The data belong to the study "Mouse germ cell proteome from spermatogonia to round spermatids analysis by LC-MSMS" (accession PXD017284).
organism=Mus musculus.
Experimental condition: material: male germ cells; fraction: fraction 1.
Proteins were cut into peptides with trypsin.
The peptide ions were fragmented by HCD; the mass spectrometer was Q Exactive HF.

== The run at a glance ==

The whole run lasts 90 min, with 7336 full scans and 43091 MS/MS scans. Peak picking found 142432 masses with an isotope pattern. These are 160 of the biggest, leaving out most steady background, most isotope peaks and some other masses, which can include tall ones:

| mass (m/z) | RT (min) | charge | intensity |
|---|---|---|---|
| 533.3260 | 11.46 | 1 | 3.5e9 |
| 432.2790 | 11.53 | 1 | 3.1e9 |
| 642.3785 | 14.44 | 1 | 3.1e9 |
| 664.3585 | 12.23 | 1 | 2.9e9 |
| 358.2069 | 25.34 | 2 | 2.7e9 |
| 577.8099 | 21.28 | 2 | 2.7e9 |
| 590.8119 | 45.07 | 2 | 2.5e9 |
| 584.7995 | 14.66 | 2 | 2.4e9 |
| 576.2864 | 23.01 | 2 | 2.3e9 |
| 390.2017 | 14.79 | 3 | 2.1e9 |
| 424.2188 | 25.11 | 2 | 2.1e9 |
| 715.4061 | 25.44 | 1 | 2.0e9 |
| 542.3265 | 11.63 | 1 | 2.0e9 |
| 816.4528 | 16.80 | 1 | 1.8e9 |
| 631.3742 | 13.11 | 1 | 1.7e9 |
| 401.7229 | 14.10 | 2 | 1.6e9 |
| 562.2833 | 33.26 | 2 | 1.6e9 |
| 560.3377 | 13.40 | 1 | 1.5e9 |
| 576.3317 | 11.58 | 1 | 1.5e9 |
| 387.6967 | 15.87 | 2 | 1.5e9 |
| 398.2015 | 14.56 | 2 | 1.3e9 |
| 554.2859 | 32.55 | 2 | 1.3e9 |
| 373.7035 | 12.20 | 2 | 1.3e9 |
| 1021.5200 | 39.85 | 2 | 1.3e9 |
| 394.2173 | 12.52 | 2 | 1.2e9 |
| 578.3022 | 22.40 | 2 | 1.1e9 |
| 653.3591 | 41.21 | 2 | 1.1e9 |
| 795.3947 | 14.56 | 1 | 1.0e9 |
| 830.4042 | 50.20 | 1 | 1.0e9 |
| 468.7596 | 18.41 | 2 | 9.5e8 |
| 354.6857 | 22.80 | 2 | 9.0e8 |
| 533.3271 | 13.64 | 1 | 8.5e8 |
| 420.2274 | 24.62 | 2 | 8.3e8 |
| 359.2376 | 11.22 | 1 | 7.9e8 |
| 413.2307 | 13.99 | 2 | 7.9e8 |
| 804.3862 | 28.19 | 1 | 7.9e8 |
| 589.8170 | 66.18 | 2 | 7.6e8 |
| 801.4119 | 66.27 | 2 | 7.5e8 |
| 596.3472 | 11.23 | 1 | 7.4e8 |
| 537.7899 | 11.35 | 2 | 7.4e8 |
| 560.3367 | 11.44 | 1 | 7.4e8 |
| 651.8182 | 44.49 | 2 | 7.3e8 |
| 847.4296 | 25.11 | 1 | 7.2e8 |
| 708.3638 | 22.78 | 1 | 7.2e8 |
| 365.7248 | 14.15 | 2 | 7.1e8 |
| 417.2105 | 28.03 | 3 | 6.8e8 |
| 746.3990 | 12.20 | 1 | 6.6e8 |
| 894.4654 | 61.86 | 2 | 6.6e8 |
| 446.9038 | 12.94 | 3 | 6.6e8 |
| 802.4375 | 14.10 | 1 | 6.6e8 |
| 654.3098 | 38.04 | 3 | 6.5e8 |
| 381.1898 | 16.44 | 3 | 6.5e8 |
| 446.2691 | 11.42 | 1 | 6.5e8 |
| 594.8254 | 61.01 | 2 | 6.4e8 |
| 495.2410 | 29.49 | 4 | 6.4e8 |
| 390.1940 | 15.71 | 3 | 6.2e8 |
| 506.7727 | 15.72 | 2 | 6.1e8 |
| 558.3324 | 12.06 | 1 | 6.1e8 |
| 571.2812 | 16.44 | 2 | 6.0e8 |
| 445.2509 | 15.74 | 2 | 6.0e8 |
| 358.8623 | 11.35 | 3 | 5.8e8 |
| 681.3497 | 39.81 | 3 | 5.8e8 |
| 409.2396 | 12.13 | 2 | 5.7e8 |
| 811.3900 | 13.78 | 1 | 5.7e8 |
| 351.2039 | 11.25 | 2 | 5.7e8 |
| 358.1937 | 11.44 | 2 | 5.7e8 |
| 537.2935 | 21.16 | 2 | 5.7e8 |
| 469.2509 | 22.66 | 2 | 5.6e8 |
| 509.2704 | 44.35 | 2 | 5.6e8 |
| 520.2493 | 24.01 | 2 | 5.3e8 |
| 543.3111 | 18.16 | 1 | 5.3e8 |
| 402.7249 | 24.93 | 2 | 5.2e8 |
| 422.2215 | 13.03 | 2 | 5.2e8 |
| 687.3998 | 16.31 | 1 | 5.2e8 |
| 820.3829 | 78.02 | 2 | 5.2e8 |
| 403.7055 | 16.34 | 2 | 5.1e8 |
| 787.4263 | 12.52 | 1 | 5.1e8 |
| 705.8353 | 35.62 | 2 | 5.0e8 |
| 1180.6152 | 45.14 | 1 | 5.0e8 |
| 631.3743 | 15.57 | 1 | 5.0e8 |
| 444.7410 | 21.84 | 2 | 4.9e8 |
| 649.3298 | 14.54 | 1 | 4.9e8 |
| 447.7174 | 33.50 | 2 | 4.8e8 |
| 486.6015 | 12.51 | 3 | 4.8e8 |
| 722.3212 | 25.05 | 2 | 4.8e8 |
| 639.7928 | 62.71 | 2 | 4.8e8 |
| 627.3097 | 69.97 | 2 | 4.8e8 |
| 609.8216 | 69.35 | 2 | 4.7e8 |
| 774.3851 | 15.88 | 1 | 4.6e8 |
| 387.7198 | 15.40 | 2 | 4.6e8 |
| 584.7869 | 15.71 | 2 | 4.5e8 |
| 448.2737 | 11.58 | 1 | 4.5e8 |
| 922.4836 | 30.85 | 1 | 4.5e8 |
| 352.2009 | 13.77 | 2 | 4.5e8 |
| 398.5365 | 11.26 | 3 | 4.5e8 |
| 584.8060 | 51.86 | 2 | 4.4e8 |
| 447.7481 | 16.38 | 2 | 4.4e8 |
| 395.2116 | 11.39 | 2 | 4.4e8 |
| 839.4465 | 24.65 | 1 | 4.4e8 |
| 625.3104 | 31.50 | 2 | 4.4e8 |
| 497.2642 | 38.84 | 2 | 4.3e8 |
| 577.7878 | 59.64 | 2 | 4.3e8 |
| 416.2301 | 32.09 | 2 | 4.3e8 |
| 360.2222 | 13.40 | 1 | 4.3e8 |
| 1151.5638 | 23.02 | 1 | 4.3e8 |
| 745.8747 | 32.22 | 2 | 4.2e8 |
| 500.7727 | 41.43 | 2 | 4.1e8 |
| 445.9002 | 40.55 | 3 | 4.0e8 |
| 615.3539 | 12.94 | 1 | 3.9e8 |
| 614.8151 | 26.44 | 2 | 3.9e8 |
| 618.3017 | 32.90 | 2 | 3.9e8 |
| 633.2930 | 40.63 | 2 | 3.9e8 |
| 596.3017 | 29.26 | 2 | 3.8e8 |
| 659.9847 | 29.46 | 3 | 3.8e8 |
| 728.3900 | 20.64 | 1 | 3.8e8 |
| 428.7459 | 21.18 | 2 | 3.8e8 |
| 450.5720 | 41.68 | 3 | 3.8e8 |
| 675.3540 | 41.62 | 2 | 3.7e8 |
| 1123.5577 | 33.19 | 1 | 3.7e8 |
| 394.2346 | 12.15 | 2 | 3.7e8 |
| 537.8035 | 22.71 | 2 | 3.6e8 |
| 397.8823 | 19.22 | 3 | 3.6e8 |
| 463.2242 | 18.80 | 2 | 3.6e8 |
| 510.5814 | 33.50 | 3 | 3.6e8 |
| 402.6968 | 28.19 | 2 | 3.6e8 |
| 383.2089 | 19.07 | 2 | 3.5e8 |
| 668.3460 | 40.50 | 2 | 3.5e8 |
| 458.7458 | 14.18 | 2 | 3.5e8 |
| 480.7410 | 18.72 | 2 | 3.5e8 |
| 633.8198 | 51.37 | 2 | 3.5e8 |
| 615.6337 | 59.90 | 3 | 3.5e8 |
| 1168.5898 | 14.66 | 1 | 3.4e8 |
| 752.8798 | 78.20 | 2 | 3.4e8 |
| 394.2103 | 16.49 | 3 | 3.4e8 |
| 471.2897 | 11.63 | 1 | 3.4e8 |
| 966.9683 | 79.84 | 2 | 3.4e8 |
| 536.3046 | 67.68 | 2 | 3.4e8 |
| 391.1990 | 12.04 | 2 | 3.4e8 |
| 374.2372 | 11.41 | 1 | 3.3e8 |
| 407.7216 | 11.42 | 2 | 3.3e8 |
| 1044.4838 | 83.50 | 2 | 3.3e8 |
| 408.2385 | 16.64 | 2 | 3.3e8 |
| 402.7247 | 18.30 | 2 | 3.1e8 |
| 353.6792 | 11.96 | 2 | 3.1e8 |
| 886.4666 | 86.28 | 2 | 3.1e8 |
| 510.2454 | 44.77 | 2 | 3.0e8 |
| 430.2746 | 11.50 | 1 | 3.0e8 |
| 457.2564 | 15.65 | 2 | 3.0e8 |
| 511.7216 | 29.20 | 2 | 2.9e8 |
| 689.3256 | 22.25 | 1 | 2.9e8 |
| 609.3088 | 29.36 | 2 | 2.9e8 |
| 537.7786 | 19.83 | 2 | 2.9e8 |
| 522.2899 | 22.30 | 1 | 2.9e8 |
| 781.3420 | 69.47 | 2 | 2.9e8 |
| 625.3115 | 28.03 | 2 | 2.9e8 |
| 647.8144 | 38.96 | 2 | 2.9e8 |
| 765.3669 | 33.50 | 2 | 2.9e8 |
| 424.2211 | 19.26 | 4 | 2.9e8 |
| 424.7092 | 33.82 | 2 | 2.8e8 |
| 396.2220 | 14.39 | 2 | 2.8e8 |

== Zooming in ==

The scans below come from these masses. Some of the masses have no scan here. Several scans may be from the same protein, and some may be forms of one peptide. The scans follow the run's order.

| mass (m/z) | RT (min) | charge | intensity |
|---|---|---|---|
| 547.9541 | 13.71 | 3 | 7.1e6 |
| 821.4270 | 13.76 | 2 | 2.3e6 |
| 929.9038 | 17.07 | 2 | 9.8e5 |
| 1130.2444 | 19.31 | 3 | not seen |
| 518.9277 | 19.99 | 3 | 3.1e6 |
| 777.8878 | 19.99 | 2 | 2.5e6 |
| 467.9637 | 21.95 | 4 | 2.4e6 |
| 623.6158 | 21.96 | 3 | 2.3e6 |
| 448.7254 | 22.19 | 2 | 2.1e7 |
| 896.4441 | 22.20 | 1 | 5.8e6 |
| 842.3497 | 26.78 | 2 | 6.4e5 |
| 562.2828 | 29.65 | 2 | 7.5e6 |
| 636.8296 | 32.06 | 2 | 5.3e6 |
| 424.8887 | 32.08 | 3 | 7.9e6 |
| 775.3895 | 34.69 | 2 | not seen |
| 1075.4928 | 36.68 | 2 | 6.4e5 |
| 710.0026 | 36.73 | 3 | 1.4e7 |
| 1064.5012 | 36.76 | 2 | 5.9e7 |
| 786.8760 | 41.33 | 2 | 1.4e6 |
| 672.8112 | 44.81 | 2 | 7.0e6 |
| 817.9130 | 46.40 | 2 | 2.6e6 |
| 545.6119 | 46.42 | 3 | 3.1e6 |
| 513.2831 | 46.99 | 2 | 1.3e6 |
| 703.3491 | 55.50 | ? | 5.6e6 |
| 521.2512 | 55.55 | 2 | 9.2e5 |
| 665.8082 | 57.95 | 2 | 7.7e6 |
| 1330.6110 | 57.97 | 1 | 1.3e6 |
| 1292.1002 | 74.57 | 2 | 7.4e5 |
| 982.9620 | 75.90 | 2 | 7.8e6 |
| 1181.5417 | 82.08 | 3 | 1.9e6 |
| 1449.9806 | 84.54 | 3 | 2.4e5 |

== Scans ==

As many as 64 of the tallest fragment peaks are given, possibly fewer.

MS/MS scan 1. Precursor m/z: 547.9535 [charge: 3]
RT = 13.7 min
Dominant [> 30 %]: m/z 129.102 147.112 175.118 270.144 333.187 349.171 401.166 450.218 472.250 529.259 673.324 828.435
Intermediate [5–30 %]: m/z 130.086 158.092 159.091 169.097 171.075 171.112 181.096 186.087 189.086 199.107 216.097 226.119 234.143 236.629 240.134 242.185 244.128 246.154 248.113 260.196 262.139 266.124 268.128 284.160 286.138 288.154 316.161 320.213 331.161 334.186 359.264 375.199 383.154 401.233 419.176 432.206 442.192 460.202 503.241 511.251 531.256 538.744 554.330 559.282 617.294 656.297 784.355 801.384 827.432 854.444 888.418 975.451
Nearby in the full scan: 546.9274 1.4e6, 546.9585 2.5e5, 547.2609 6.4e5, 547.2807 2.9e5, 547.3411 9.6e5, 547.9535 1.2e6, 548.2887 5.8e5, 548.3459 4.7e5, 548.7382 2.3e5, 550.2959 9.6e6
Explained peaks: y1 (175.118); y2 (246.154); y3 (375.199); y4 (472.250); y4²⁺ (236.629); y5 (559.282); y6 (673.324); y7 (801.384); y8 (888.418); y9 (975.451); b2²⁺ (129.102); b5 (554.330); y1-NH3 (158.092); y6-NH3 (656.297); y7-NH3 (784.355); int ISS-H2O (270.144); int ISS (288.154)
Assignment: KKEPAISSQNSPEAR [99%]
Source protein: Transcription elongation factor A protein 1 (Tcea1, P10711)

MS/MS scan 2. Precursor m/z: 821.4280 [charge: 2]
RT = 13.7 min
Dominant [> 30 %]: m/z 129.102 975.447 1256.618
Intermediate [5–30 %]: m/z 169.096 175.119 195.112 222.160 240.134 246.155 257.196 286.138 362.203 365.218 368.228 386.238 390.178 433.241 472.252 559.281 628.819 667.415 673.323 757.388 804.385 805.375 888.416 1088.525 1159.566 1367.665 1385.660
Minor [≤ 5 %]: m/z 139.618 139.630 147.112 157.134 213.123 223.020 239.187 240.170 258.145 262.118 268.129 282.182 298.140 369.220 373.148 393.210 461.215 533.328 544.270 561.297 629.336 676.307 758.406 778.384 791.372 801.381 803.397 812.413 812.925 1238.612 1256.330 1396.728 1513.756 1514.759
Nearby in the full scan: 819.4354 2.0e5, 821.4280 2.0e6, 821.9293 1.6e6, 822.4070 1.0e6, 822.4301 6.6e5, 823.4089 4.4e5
The same neutral mass as scan 1, in a different charge state and at about the same time. The peaks in common include that scan's y1, y2, y4, y5, y6, y7, y8 and y9.
Explained peaks: y1 (175.119); y2 (246.155); y4 (472.252); y5 (559.281); y6 (673.323); y7 (801.381); y8 (888.416); y9 (975.447); y10 (1088.525); y11 (1159.566); y12 (1256.618); y12²⁺ (628.819); y13 (1385.660); y14 (1513.756); y14²⁺ (757.388); b2 (257.196); b3 (386.238); b6 (667.415); y12-H2O (1238.612); b2-H2O (239.187); b2-NH3 (240.170); b3-H2O (368.228); int PA (169.096); int KE-H2O (240.134); int KE (258.145); int PAI (282.182); int EPA (298.140)
Assignment: KKEPAISSQNSPEAR [99%]
Source protein: Transcription elongation factor A protein 1 (Tcea1, P10711)

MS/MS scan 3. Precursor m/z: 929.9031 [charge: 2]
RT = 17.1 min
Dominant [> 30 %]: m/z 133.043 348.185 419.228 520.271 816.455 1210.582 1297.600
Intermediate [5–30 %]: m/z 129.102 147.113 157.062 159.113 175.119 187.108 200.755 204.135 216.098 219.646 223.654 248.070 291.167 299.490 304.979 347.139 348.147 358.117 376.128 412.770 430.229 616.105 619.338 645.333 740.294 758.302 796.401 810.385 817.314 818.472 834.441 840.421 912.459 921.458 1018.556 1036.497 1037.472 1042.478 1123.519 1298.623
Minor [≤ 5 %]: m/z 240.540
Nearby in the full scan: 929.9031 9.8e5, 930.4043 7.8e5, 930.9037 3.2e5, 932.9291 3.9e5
Explained peaks: y1 (147.113); y2 (204.135); y3 (291.167); y4 (348.185); y5 (419.228); y6 (520.271); y7 (619.338); y9 (834.441); y10 (921.458); y11 (1036.497); y12 (1123.519); y14 (1297.600); b2 (187.108); b3 (347.139); y1-H2O (129.102); a2 (159.113); int SQ (216.098); int C(cam)S (248.070); int C(cam)SQ-H2O (358.117); int C(cam)SQ (376.128); imm(C(cam)) (133.043)
Assignment: SVC(cam)SQSSSN(deam)SSQVTAGSGK [99%]
Source protein: CDKN2A-interacting protein (Cdkn2aip, Q8BI72)

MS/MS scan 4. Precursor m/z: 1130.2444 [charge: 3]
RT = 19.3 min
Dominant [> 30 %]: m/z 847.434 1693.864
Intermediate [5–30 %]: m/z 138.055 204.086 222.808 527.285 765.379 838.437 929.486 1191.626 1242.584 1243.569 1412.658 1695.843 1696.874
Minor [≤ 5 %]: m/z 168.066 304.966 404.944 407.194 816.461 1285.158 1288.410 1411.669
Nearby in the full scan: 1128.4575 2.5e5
Explained peaks: nothing assigned
Assignment: no confident match

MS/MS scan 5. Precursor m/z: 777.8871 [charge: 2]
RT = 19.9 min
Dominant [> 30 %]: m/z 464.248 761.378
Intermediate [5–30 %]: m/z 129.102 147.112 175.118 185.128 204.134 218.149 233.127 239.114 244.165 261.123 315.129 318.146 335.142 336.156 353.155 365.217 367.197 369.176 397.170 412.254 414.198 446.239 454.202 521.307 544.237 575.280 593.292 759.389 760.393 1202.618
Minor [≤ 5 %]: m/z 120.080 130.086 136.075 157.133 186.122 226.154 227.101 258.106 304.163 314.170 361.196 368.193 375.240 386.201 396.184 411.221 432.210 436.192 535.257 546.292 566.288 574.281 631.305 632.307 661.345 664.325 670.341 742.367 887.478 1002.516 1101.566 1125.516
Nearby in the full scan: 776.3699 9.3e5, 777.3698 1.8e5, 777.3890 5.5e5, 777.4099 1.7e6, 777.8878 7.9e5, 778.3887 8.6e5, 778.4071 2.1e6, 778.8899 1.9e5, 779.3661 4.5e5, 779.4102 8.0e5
Explained peaks: y1 (147.112); y2 (244.165); y4 (412.254); y9 (887.478); y11 (1101.566); y12 (1202.618); y13²⁺ (670.341); b3 (353.155); b4 (454.202); y1-H2O (129.102); y1-NH3 (130.086); y2-H2O (226.154); y13-H2O²⁺ (661.345); b3-H2O (335.142); b4-H2O (436.192); b5-H2O (535.257); b11-H2O (1125.516); int VPAP (365.217)
Assignment: SQHTVDTTSSVPAPK [99%]
Source protein: Ubiquitin-associated protein 2 (Ubap2, Q91VX2)

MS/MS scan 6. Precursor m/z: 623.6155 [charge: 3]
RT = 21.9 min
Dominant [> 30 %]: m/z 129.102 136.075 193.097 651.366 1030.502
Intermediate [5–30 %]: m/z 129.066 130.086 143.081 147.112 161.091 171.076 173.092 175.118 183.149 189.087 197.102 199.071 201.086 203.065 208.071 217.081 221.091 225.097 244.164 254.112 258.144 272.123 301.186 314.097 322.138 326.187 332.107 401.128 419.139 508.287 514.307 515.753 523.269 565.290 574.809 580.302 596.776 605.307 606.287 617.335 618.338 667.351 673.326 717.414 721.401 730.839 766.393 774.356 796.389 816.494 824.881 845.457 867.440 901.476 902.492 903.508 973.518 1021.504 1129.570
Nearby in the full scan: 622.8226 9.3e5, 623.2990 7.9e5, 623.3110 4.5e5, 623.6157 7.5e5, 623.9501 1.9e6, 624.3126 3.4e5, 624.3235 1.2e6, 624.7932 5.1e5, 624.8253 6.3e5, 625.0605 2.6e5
Explained peaks: y1 (147.112); y3 (301.186); y5 (514.307); y6 (651.366); y6²⁺ (326.187); y7 (766.393); y8 (867.440); y9 (1030.502); y9²⁺ (515.753); y10 (1129.570); y10²⁺ (565.290); y12²⁺ (673.326); y13²⁺ (730.839); y14²⁺ (774.356); y15²⁺ (824.881); b2 (221.091); b3 (322.138); y1-H2O (129.102); y1-NH3 (130.086); a2 (193.097); int TS-CO (161.091); int TS-H2O (171.076); int TS (189.087); int SE-H2O (199.071); int SD (203.065); int SE (217.081); int DSE-H2O (314.097); int DSE (332.107); int SDSE (419.139); imm(Y) (136.075)
Assignment: GYTSDSEVYTDHGRPGK [99%]
Source protein: Golgi-specific brefeldin A-resistance guanine nucleotide exchange factor 1 (Gbf1, Q6DFZ1)

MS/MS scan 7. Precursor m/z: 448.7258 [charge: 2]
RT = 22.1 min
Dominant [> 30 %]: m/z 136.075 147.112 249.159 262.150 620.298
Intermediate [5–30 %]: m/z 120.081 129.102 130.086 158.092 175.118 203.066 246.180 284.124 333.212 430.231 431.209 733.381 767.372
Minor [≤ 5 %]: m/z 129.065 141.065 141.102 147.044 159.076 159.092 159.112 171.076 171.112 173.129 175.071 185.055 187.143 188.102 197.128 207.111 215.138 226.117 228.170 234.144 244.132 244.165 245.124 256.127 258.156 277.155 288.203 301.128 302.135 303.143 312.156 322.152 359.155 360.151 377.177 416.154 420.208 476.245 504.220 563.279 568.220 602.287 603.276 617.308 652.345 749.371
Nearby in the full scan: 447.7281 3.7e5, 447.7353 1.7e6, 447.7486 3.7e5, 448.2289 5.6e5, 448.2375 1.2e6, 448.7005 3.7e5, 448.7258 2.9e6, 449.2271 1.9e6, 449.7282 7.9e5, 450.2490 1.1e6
Explained peaks: y1 (175.118); y2 (262.150); y3 (377.177); y4 (476.245); y5 (563.279); y6 (620.298); y7 (733.381); b2 (277.155); y1-NH3 (158.092); y2-NH3 (245.124); y3-NH3 (360.151); y6-H2O (602.287); y6-NH3 (603.276); a2 (249.159); int LG (171.112); int DS-CO (175.071); int DS-H2O (185.055); int DS (203.066); int SVD-H2O (284.124); int SVD (302.135); int GSVD (359.155); imm(Y) (136.075)
Assignment: YLGSVDSR [99%]
Source protein: Phosphofurin acidic cluster sorting protein 1 (Pacs1, Q8K212)

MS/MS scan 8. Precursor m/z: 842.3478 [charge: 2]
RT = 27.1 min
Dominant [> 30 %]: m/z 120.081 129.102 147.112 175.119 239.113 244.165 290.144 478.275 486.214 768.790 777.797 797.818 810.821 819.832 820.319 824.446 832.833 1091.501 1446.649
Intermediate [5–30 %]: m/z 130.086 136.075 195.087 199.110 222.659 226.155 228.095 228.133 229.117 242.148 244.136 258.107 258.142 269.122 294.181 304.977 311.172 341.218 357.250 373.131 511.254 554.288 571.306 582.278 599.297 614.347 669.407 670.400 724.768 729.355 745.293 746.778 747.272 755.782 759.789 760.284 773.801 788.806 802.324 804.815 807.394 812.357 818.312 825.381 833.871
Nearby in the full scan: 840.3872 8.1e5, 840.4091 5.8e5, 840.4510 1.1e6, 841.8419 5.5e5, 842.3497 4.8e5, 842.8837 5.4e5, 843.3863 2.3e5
Explained peaks: nothing assigned
Assignment: unidentified

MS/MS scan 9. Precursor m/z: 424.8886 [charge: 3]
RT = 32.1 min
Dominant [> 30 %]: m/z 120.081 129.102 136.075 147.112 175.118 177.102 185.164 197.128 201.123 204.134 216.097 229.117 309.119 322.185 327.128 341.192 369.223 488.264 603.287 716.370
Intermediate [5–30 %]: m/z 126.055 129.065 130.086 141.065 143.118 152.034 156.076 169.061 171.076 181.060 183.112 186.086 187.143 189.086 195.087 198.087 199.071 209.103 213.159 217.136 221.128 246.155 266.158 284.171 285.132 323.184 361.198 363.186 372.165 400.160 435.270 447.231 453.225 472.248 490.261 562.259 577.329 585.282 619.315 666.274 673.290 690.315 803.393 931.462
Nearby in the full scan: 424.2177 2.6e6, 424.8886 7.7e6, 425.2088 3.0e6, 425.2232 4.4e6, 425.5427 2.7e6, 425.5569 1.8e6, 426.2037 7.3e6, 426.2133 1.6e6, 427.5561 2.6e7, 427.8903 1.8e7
Explained peaks: y1 (147.112); y2 (204.134); y3 (341.192); y4 (488.264); y5 (603.287); y6 (716.370); y8 (931.462); b2 (213.159); y1-H2O (129.102); y1-NH3 (130.086); y3-H2O (323.184); a2 (185.164); int N(deam)FH (400.160); imm(F) (120.081)
Assignment: IVESQIN(deam)FHGK [99%]
Source protein: Deleted in azoospermia-like (Dazl, Q64368)

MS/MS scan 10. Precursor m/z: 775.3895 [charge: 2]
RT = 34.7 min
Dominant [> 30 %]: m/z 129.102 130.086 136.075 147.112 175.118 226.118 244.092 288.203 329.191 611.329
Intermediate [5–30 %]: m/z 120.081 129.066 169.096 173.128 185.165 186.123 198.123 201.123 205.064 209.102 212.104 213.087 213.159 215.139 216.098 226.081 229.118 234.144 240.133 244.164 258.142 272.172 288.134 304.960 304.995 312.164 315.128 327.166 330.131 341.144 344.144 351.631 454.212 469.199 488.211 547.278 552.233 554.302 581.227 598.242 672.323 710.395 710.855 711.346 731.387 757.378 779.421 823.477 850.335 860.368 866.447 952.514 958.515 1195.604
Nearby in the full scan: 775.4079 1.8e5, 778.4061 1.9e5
Explained peaks: y1 (175.118); y3 (329.191); y6 (554.302); y7 (611.329); y8 (710.395); y9 (823.477); y10 (952.514); y12 (1195.604); y14²⁺ (710.855); b2 (129.066); b3 (226.118); b5 (469.199); y3-NH3 (312.164); a3 (198.123); int GPG (212.104); int PQD (341.144); int PQDQE (598.242)
Assignment: GAPQDQELVGPGAPGR at M+1 [99%]
Source protein: Motile sperm domain-containing protein 3 (Mospd3, Q8BGG6)

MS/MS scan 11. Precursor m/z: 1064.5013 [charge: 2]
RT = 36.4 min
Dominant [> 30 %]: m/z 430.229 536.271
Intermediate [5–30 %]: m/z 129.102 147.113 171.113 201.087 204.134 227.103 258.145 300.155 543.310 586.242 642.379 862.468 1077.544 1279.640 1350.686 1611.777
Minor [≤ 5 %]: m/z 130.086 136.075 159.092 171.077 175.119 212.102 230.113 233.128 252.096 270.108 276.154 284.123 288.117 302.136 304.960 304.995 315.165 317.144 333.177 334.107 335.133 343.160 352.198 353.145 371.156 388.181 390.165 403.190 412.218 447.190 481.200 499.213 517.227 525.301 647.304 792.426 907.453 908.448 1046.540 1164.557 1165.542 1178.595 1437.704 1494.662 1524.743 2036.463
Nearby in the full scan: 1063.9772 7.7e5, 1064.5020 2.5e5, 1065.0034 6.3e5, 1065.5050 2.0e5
Explained peaks: y1 (147.113); y2 (204.134); y3 (333.177); y4 (430.229); y5 (543.310); y6 (642.379); y8 (862.468); y10 (1077.544); y11 (1178.595); y12 (1279.640); y13 (1350.686); y14 (1437.704); y15 (1524.743); y16 (1611.777); b2 (201.087); b3 (288.117); b5 (517.227); y1-H2O (129.102); y1-NH3 (130.086); y3-H2O (315.165); y4-H2O (412.218); y5-H2O (525.301); b3-H2O (270.108); b4-H2O (371.156); b5-H2O (499.213); b6-H2O (586.242); int TQ-H2O (212.102); int PE (227.103); int TQ (230.113); int PEG (284.123); int STQ (317.144); int ASTQ (388.181); imm(Y) (136.075)
Assignment: EASTQSSSATTSQGYVLPEGK [99%]
Source protein: Deleted in azoospermia-like (Dazl, Q64368)

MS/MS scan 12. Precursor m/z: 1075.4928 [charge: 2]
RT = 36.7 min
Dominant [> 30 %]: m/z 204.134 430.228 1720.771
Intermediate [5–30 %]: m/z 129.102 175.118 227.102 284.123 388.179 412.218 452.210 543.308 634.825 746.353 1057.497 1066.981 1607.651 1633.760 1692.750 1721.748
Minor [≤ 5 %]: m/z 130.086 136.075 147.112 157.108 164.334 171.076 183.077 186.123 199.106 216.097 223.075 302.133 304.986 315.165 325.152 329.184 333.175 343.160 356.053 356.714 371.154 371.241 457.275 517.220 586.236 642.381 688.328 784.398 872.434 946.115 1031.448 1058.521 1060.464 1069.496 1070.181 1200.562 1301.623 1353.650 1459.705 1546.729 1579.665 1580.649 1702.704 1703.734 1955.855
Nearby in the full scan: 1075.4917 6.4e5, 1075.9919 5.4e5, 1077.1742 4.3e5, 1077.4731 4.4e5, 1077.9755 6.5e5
Explained peaks: nothing assigned
Assignment: no peptide assigned

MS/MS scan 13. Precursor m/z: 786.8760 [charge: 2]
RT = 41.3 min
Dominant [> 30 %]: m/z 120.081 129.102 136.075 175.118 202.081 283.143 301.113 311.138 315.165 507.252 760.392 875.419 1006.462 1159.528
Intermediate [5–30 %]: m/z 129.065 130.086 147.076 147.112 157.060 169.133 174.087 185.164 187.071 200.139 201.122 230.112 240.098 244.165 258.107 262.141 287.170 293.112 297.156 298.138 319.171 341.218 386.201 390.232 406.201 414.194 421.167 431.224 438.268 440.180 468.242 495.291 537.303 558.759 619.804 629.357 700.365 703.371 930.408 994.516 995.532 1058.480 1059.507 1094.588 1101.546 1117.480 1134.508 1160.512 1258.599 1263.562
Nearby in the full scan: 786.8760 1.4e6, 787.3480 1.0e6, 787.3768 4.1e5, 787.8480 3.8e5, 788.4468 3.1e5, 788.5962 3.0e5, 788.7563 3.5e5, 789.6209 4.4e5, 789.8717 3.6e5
Explained peaks: y1 (147.112); y2 (262.141); y3 (390.232); y4 (537.303); y5 (700.365); y7 (930.408); y8 (1058.480); y9 (1159.528); y10 (1258.599); b2 (202.081); b3 (315.165); y1-H2O (129.102); y1-NH3 (130.086); b3-H2O (297.156); b3-NH3 (298.138); a2 (174.087); a3 (287.170); imm(F) (120.081); imm(Y) (136.075)
Assignment: NSLVTQDDYFKDK [99%]
Source protein: Deleted in azoospermia-like (Dazl, Q64368)

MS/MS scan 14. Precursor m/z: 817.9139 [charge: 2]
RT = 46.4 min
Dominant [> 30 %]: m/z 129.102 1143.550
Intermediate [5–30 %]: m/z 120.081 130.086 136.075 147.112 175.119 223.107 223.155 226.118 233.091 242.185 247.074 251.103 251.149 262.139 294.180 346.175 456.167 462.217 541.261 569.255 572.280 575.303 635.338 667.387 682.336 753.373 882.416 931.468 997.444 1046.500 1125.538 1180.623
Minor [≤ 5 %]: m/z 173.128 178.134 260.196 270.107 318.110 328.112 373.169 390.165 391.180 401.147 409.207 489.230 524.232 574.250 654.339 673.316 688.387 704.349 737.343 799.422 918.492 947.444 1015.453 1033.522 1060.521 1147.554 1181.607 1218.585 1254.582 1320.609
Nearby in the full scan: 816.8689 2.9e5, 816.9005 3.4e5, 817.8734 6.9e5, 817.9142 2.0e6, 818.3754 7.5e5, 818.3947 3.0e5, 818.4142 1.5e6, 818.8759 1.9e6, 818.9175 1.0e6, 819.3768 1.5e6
Explained peaks: y1 (147.112); y2 (262.139); y3 (391.180); y4 (462.217); y5 (575.303); y6 (688.387); y8 (931.468); y9 (1046.500); y10 (1143.550); y10²⁺ (572.280); b2 (251.103); b6 (704.349); b8 (947.444); b9 (1060.521); y1-H2O (129.102); y1-NH3 (130.086); y3-H2O (373.169); y7-NH3 (799.422); y10-H2O (1125.538); b2-H2O (233.091); b3-H2O (346.175); a2 (223.107); int PN(deam)D (328.112); int PN(deam)DQI (569.255); int PN(deam)DQIL (682.336); imm(Y) (136.075)
Assignment: YSLKPN(deam)DQILAEDK [99%]
Source protein: Adenosine kinase (Adk, P55264)

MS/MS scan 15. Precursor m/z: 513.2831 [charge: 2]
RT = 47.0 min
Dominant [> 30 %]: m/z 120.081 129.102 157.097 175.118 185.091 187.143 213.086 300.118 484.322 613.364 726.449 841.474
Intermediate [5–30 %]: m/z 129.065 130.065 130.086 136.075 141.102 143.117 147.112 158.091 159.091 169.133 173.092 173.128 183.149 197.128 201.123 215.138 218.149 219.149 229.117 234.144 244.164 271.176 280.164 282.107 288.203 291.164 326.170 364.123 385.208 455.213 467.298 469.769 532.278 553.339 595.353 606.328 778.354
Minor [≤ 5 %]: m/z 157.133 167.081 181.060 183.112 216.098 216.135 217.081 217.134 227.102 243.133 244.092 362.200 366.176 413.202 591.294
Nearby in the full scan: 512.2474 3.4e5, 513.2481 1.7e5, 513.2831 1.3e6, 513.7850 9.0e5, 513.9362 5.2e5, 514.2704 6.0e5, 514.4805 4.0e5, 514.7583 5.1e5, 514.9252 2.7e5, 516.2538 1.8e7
Explained peaks: nothing assigned
Assignment: none found

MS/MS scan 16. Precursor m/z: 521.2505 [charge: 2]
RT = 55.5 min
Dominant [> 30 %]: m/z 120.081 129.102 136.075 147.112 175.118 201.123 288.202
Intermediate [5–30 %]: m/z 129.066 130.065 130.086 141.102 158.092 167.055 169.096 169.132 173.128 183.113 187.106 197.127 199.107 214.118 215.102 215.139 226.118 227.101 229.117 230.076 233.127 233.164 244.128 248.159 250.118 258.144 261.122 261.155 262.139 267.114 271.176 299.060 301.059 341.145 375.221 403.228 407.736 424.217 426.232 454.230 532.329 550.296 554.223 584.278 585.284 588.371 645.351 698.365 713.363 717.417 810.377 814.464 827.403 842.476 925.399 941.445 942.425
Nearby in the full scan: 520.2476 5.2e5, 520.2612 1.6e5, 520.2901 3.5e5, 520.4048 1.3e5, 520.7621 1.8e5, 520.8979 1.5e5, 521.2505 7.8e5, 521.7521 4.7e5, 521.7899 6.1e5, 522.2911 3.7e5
Explained peaks: y1 (175.118); y2 (288.202); y3 (403.228); y4 (550.296); y5 (713.363); y6 (827.403); y7 (942.425); b2 (215.102); y1-NH3 (158.092); y2-NH3 (271.176); y6-NH3 (810.377); y7-NH3 (925.399); a2 (187.106); imm(F) (120.081); imm(Y) (136.075)
Assignment: VDNYFDLR [99%]
Source protein: Cytoplasmic dynein 2 heavy chain 1 (Dync2h1, Q45VK7)

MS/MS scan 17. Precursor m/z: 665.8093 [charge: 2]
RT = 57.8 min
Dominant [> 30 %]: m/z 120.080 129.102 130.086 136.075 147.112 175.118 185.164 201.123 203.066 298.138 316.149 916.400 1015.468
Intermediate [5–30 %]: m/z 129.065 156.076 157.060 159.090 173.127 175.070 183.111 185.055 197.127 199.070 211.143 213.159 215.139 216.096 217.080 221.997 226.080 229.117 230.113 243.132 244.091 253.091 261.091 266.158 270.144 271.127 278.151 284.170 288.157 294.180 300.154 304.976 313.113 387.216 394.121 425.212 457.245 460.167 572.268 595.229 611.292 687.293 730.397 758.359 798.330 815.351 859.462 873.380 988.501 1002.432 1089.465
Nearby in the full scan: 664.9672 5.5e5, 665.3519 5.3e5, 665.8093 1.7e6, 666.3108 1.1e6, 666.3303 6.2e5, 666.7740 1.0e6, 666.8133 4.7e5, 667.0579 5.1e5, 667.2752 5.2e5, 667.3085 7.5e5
Explained peaks: y1 (147.112); y2 (294.180); y3 (457.245); y4 (572.268); y5 (687.293); y6 (815.351); y7 (916.400); y8 (1015.468); b2 (203.066); b3 (316.149); y1-H2O (129.102); y1-NH3 (130.086); y6-NH3 (798.330); b2-H2O (185.055); b3-H2O (298.138); a2 (175.070); a3 (288.157); int SL-CO (173.127); int SL-H2O (183.111); int LV-CO (185.164); int SL (201.123); int LV (213.159); int QD-CO (216.096); int TQ (230.113); int QD (244.091); int DDY (394.121); int TQDD (460.167); imm(F) (120.080); imm(Y) (136.075)
Assignment: N(deam)SLVTQDDYFK [98%]
Source protein: Deleted in azoospermia-like (Dazl, Q64368)

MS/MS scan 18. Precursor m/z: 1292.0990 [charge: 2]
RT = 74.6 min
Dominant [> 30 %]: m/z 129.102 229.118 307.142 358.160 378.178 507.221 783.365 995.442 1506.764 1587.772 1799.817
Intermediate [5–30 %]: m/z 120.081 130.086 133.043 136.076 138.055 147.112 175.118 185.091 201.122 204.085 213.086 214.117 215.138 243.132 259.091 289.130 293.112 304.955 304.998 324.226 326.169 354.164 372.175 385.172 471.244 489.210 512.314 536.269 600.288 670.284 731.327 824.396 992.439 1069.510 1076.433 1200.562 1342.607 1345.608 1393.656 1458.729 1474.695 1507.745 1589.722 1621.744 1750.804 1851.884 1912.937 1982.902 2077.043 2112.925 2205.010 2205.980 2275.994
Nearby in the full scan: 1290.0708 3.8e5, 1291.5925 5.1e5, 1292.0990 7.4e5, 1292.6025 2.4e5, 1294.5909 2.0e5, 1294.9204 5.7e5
Explained peaks: y1 (147.112); y2 (307.142); y3 (378.178); y4 (507.221); y5 (670.284); y6 (783.365); y8 (995.442); y11 (1393.656); y12 (1506.764); y14 (1750.804); y15 (1851.884); y16 (1982.902); b2 (229.118); b3 (358.160); b4 (471.244); b5 (600.288); b6 (731.327); b9 (1076.433); b11 (1345.608); b12 (1458.729); b13 (1587.772); b15 (1799.817); b16 (1912.937); b18 (2205.010); y1-H2O (129.102); y1-NH3 (130.086); y2-H2O (289.130); y4-H2O (489.210); a2 (201.122); int PD-CO (185.091); int PD (213.086); int EL-CO (215.138); int EL (243.132); int EE (259.091); int YE (293.112); int PDL (326.169); int EEL-H2O (354.164); int EEL (372.175); int IRLE (512.314); imm(C(cam)) (133.043); imm(Y) (136.076)
Assignment: VEELEMTEDIRLEPDLYEAC(cam)K at M+1 [99%]
Source protein: Golgi apparatus protein 1 (Glg1, Q61543)

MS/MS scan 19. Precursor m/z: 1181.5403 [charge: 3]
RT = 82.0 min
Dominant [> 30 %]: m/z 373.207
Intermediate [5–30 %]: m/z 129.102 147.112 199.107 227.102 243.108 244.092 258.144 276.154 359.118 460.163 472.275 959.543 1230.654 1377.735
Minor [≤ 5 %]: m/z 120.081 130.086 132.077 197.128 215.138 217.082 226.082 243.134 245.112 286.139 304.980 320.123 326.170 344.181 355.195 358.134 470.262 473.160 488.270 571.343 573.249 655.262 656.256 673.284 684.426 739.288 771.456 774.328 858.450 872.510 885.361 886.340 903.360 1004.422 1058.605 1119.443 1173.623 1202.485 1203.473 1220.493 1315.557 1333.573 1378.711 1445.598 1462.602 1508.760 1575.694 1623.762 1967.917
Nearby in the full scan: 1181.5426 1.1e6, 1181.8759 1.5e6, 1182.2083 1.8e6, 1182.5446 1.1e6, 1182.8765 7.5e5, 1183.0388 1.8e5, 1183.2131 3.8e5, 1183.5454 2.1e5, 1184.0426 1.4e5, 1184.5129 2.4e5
Explained peaks: y1 (147.112); y2 (276.154); y3 (373.207); y4 (472.275); y5 (571.343); y6 (684.426); y7 (771.456); y8 (872.510); y9 (959.543); y10 (1058.605); y11 (1173.623); y12 (1230.654); y13 (1377.735); y14 (1508.760); y18 (1967.917); b2 (243.108); b3 (358.134); b4 (473.160); b6 (673.284); b7 (774.328); b8 (903.360); b9 (1004.422); b10 (1119.443); b11 (1220.493); b12 (1333.573); b13 (1462.602); b14 (1575.694); y1-H2O (129.102); y1-NH3 (130.086); y2-H2O (258.144); y3-H2O (355.195); b2-NH3 (226.082); b6-H2O (655.262); b6-NH3 (656.256); b8-H2O (885.361); b8-NH3 (886.340); b11-H2O (1202.485); b11-NH3 (1203.473); b12-H2O (1315.557); b13-NH3 (1445.598); int VP (197.128); int PE-CO (199.107); int LT (215.138); int TD (217.082); int PE (227.102); int LE (243.134); int QD (244.092); int FGD (320.123); int VPE (326.170); int LTE (344.181); int QDD (359.118); int TDQD (460.163); imm(F) (120.081)
Assignment: NQDDSLTETDTLEITDQDMFGDVSTSLVVPEK [99%]
Source protein: Phosphofurin acidic cluster sorting protein 1 (Pacs1, Q8K212)

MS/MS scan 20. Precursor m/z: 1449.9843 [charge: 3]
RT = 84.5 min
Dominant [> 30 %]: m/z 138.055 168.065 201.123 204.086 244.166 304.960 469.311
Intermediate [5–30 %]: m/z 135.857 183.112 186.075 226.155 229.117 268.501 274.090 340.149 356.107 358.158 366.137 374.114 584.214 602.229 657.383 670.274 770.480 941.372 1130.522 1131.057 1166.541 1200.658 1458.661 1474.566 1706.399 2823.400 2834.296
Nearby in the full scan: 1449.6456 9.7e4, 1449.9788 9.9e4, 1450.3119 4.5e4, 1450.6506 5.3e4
Explained peaks: y2 (244.166); y4 (469.311); y6 (657.383); y7 (770.480); b2 (229.117); b3 (358.158); b5 (602.229); y2-H2O (226.155); b3-H2O (340.149); b5-H2O (584.214); b8-H2O (941.372); a2 (201.123)
Assignment: EVEEDLDELYDSLEMYNPSDSGPEMEETESILSTPKPK at M+2 [55%]; anything else [45%]
Source protein: Phosphofurin acidic cluster sorting protein 1 (Pacs1, Q8K212), if the peptide is right

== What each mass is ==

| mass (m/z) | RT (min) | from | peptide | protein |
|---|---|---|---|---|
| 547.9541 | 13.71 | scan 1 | KKEPAISSQNSPEAR | Tcea1 |
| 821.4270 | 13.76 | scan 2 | KKEPAISSQNSPEAR | Tcea1 |
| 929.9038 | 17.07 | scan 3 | SVC(cam)SQSSSN(deam)SSQVTAGSGK | Cdkn2aip |
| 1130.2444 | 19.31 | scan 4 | unassigned | - |
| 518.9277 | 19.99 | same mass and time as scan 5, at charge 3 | SQHTVDTTSSVPAPK | Ubap2 |
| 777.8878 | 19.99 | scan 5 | SQHTVDTTSSVPAPK | Ubap2 |
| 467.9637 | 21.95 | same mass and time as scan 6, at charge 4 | GYTSDSEVYTDHGRPGK | Gbf1 |
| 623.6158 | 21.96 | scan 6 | GYTSDSEVYTDHGRPGK | Gbf1 |
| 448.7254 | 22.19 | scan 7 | YLGSVDSR | Pacs1 |
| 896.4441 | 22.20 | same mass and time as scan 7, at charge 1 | YLGSVDSR | Pacs1 |
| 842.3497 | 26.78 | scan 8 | unassigned | - |
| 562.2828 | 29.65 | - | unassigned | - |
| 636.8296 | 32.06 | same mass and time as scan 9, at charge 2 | IVESQIN(deam)FHGK | Dazl |
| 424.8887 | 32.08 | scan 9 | IVESQIN(deam)FHGK | Dazl |
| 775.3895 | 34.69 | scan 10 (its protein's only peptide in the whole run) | GAPQDQELVGPGAPGR at M+1 | Mospd3 (rests on one peptide) |
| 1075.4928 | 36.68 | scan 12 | unassigned | - |
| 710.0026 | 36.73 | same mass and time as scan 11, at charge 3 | EASTQSSSATTSQGYVLPEGK | Dazl |
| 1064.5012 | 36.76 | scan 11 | EASTQSSSATTSQGYVLPEGK | Dazl |
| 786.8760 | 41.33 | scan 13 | NSLVTQDDYFKDK | Dazl |
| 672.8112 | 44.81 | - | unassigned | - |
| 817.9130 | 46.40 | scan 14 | YSLKPN(deam)DQILAEDK | Adk |
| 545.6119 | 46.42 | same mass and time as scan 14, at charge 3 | YSLKPN(deam)DQILAEDK | Adk |
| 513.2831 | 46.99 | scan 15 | unassigned | - |
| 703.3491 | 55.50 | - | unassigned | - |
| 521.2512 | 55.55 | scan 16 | VDNYFDLR | Dync2h1 |
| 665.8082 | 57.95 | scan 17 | N(deam)SLVTQDDYFK | Dazl |
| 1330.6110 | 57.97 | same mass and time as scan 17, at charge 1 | N(deam)SLVTQDDYFK | Dazl |
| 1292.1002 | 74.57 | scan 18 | VEELEMTEDIRLEPDLYEAC(cam)K at M+1 | Glg1 |
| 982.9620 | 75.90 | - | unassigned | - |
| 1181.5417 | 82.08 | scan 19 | NQDDSLTETDTLEITDQDMFGDVSTSLVVPEK | Pacs1 |
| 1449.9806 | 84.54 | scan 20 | EVEEDLDELYDSLEMYNPSDSGPEMEETESILSTPKPK at M+2 (uncertain) | Pacs1, if the peptide is right |

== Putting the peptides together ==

- Scans 7 and 19: 2 peptides of Phosphofurin acidic cluster sorting protein 1 (Pacs1, Q8K212). These scans cover residues 445-476 and 670-677 of its 961 residues. Scan 20 may belong here too.
- Scans 9, 11, 13 and 17: 4 peptides of Deleted in azoospermia-like (Dazl, Q64368). These scans cover residues 16-36, 96-106 and 268-280 of its 298 residues.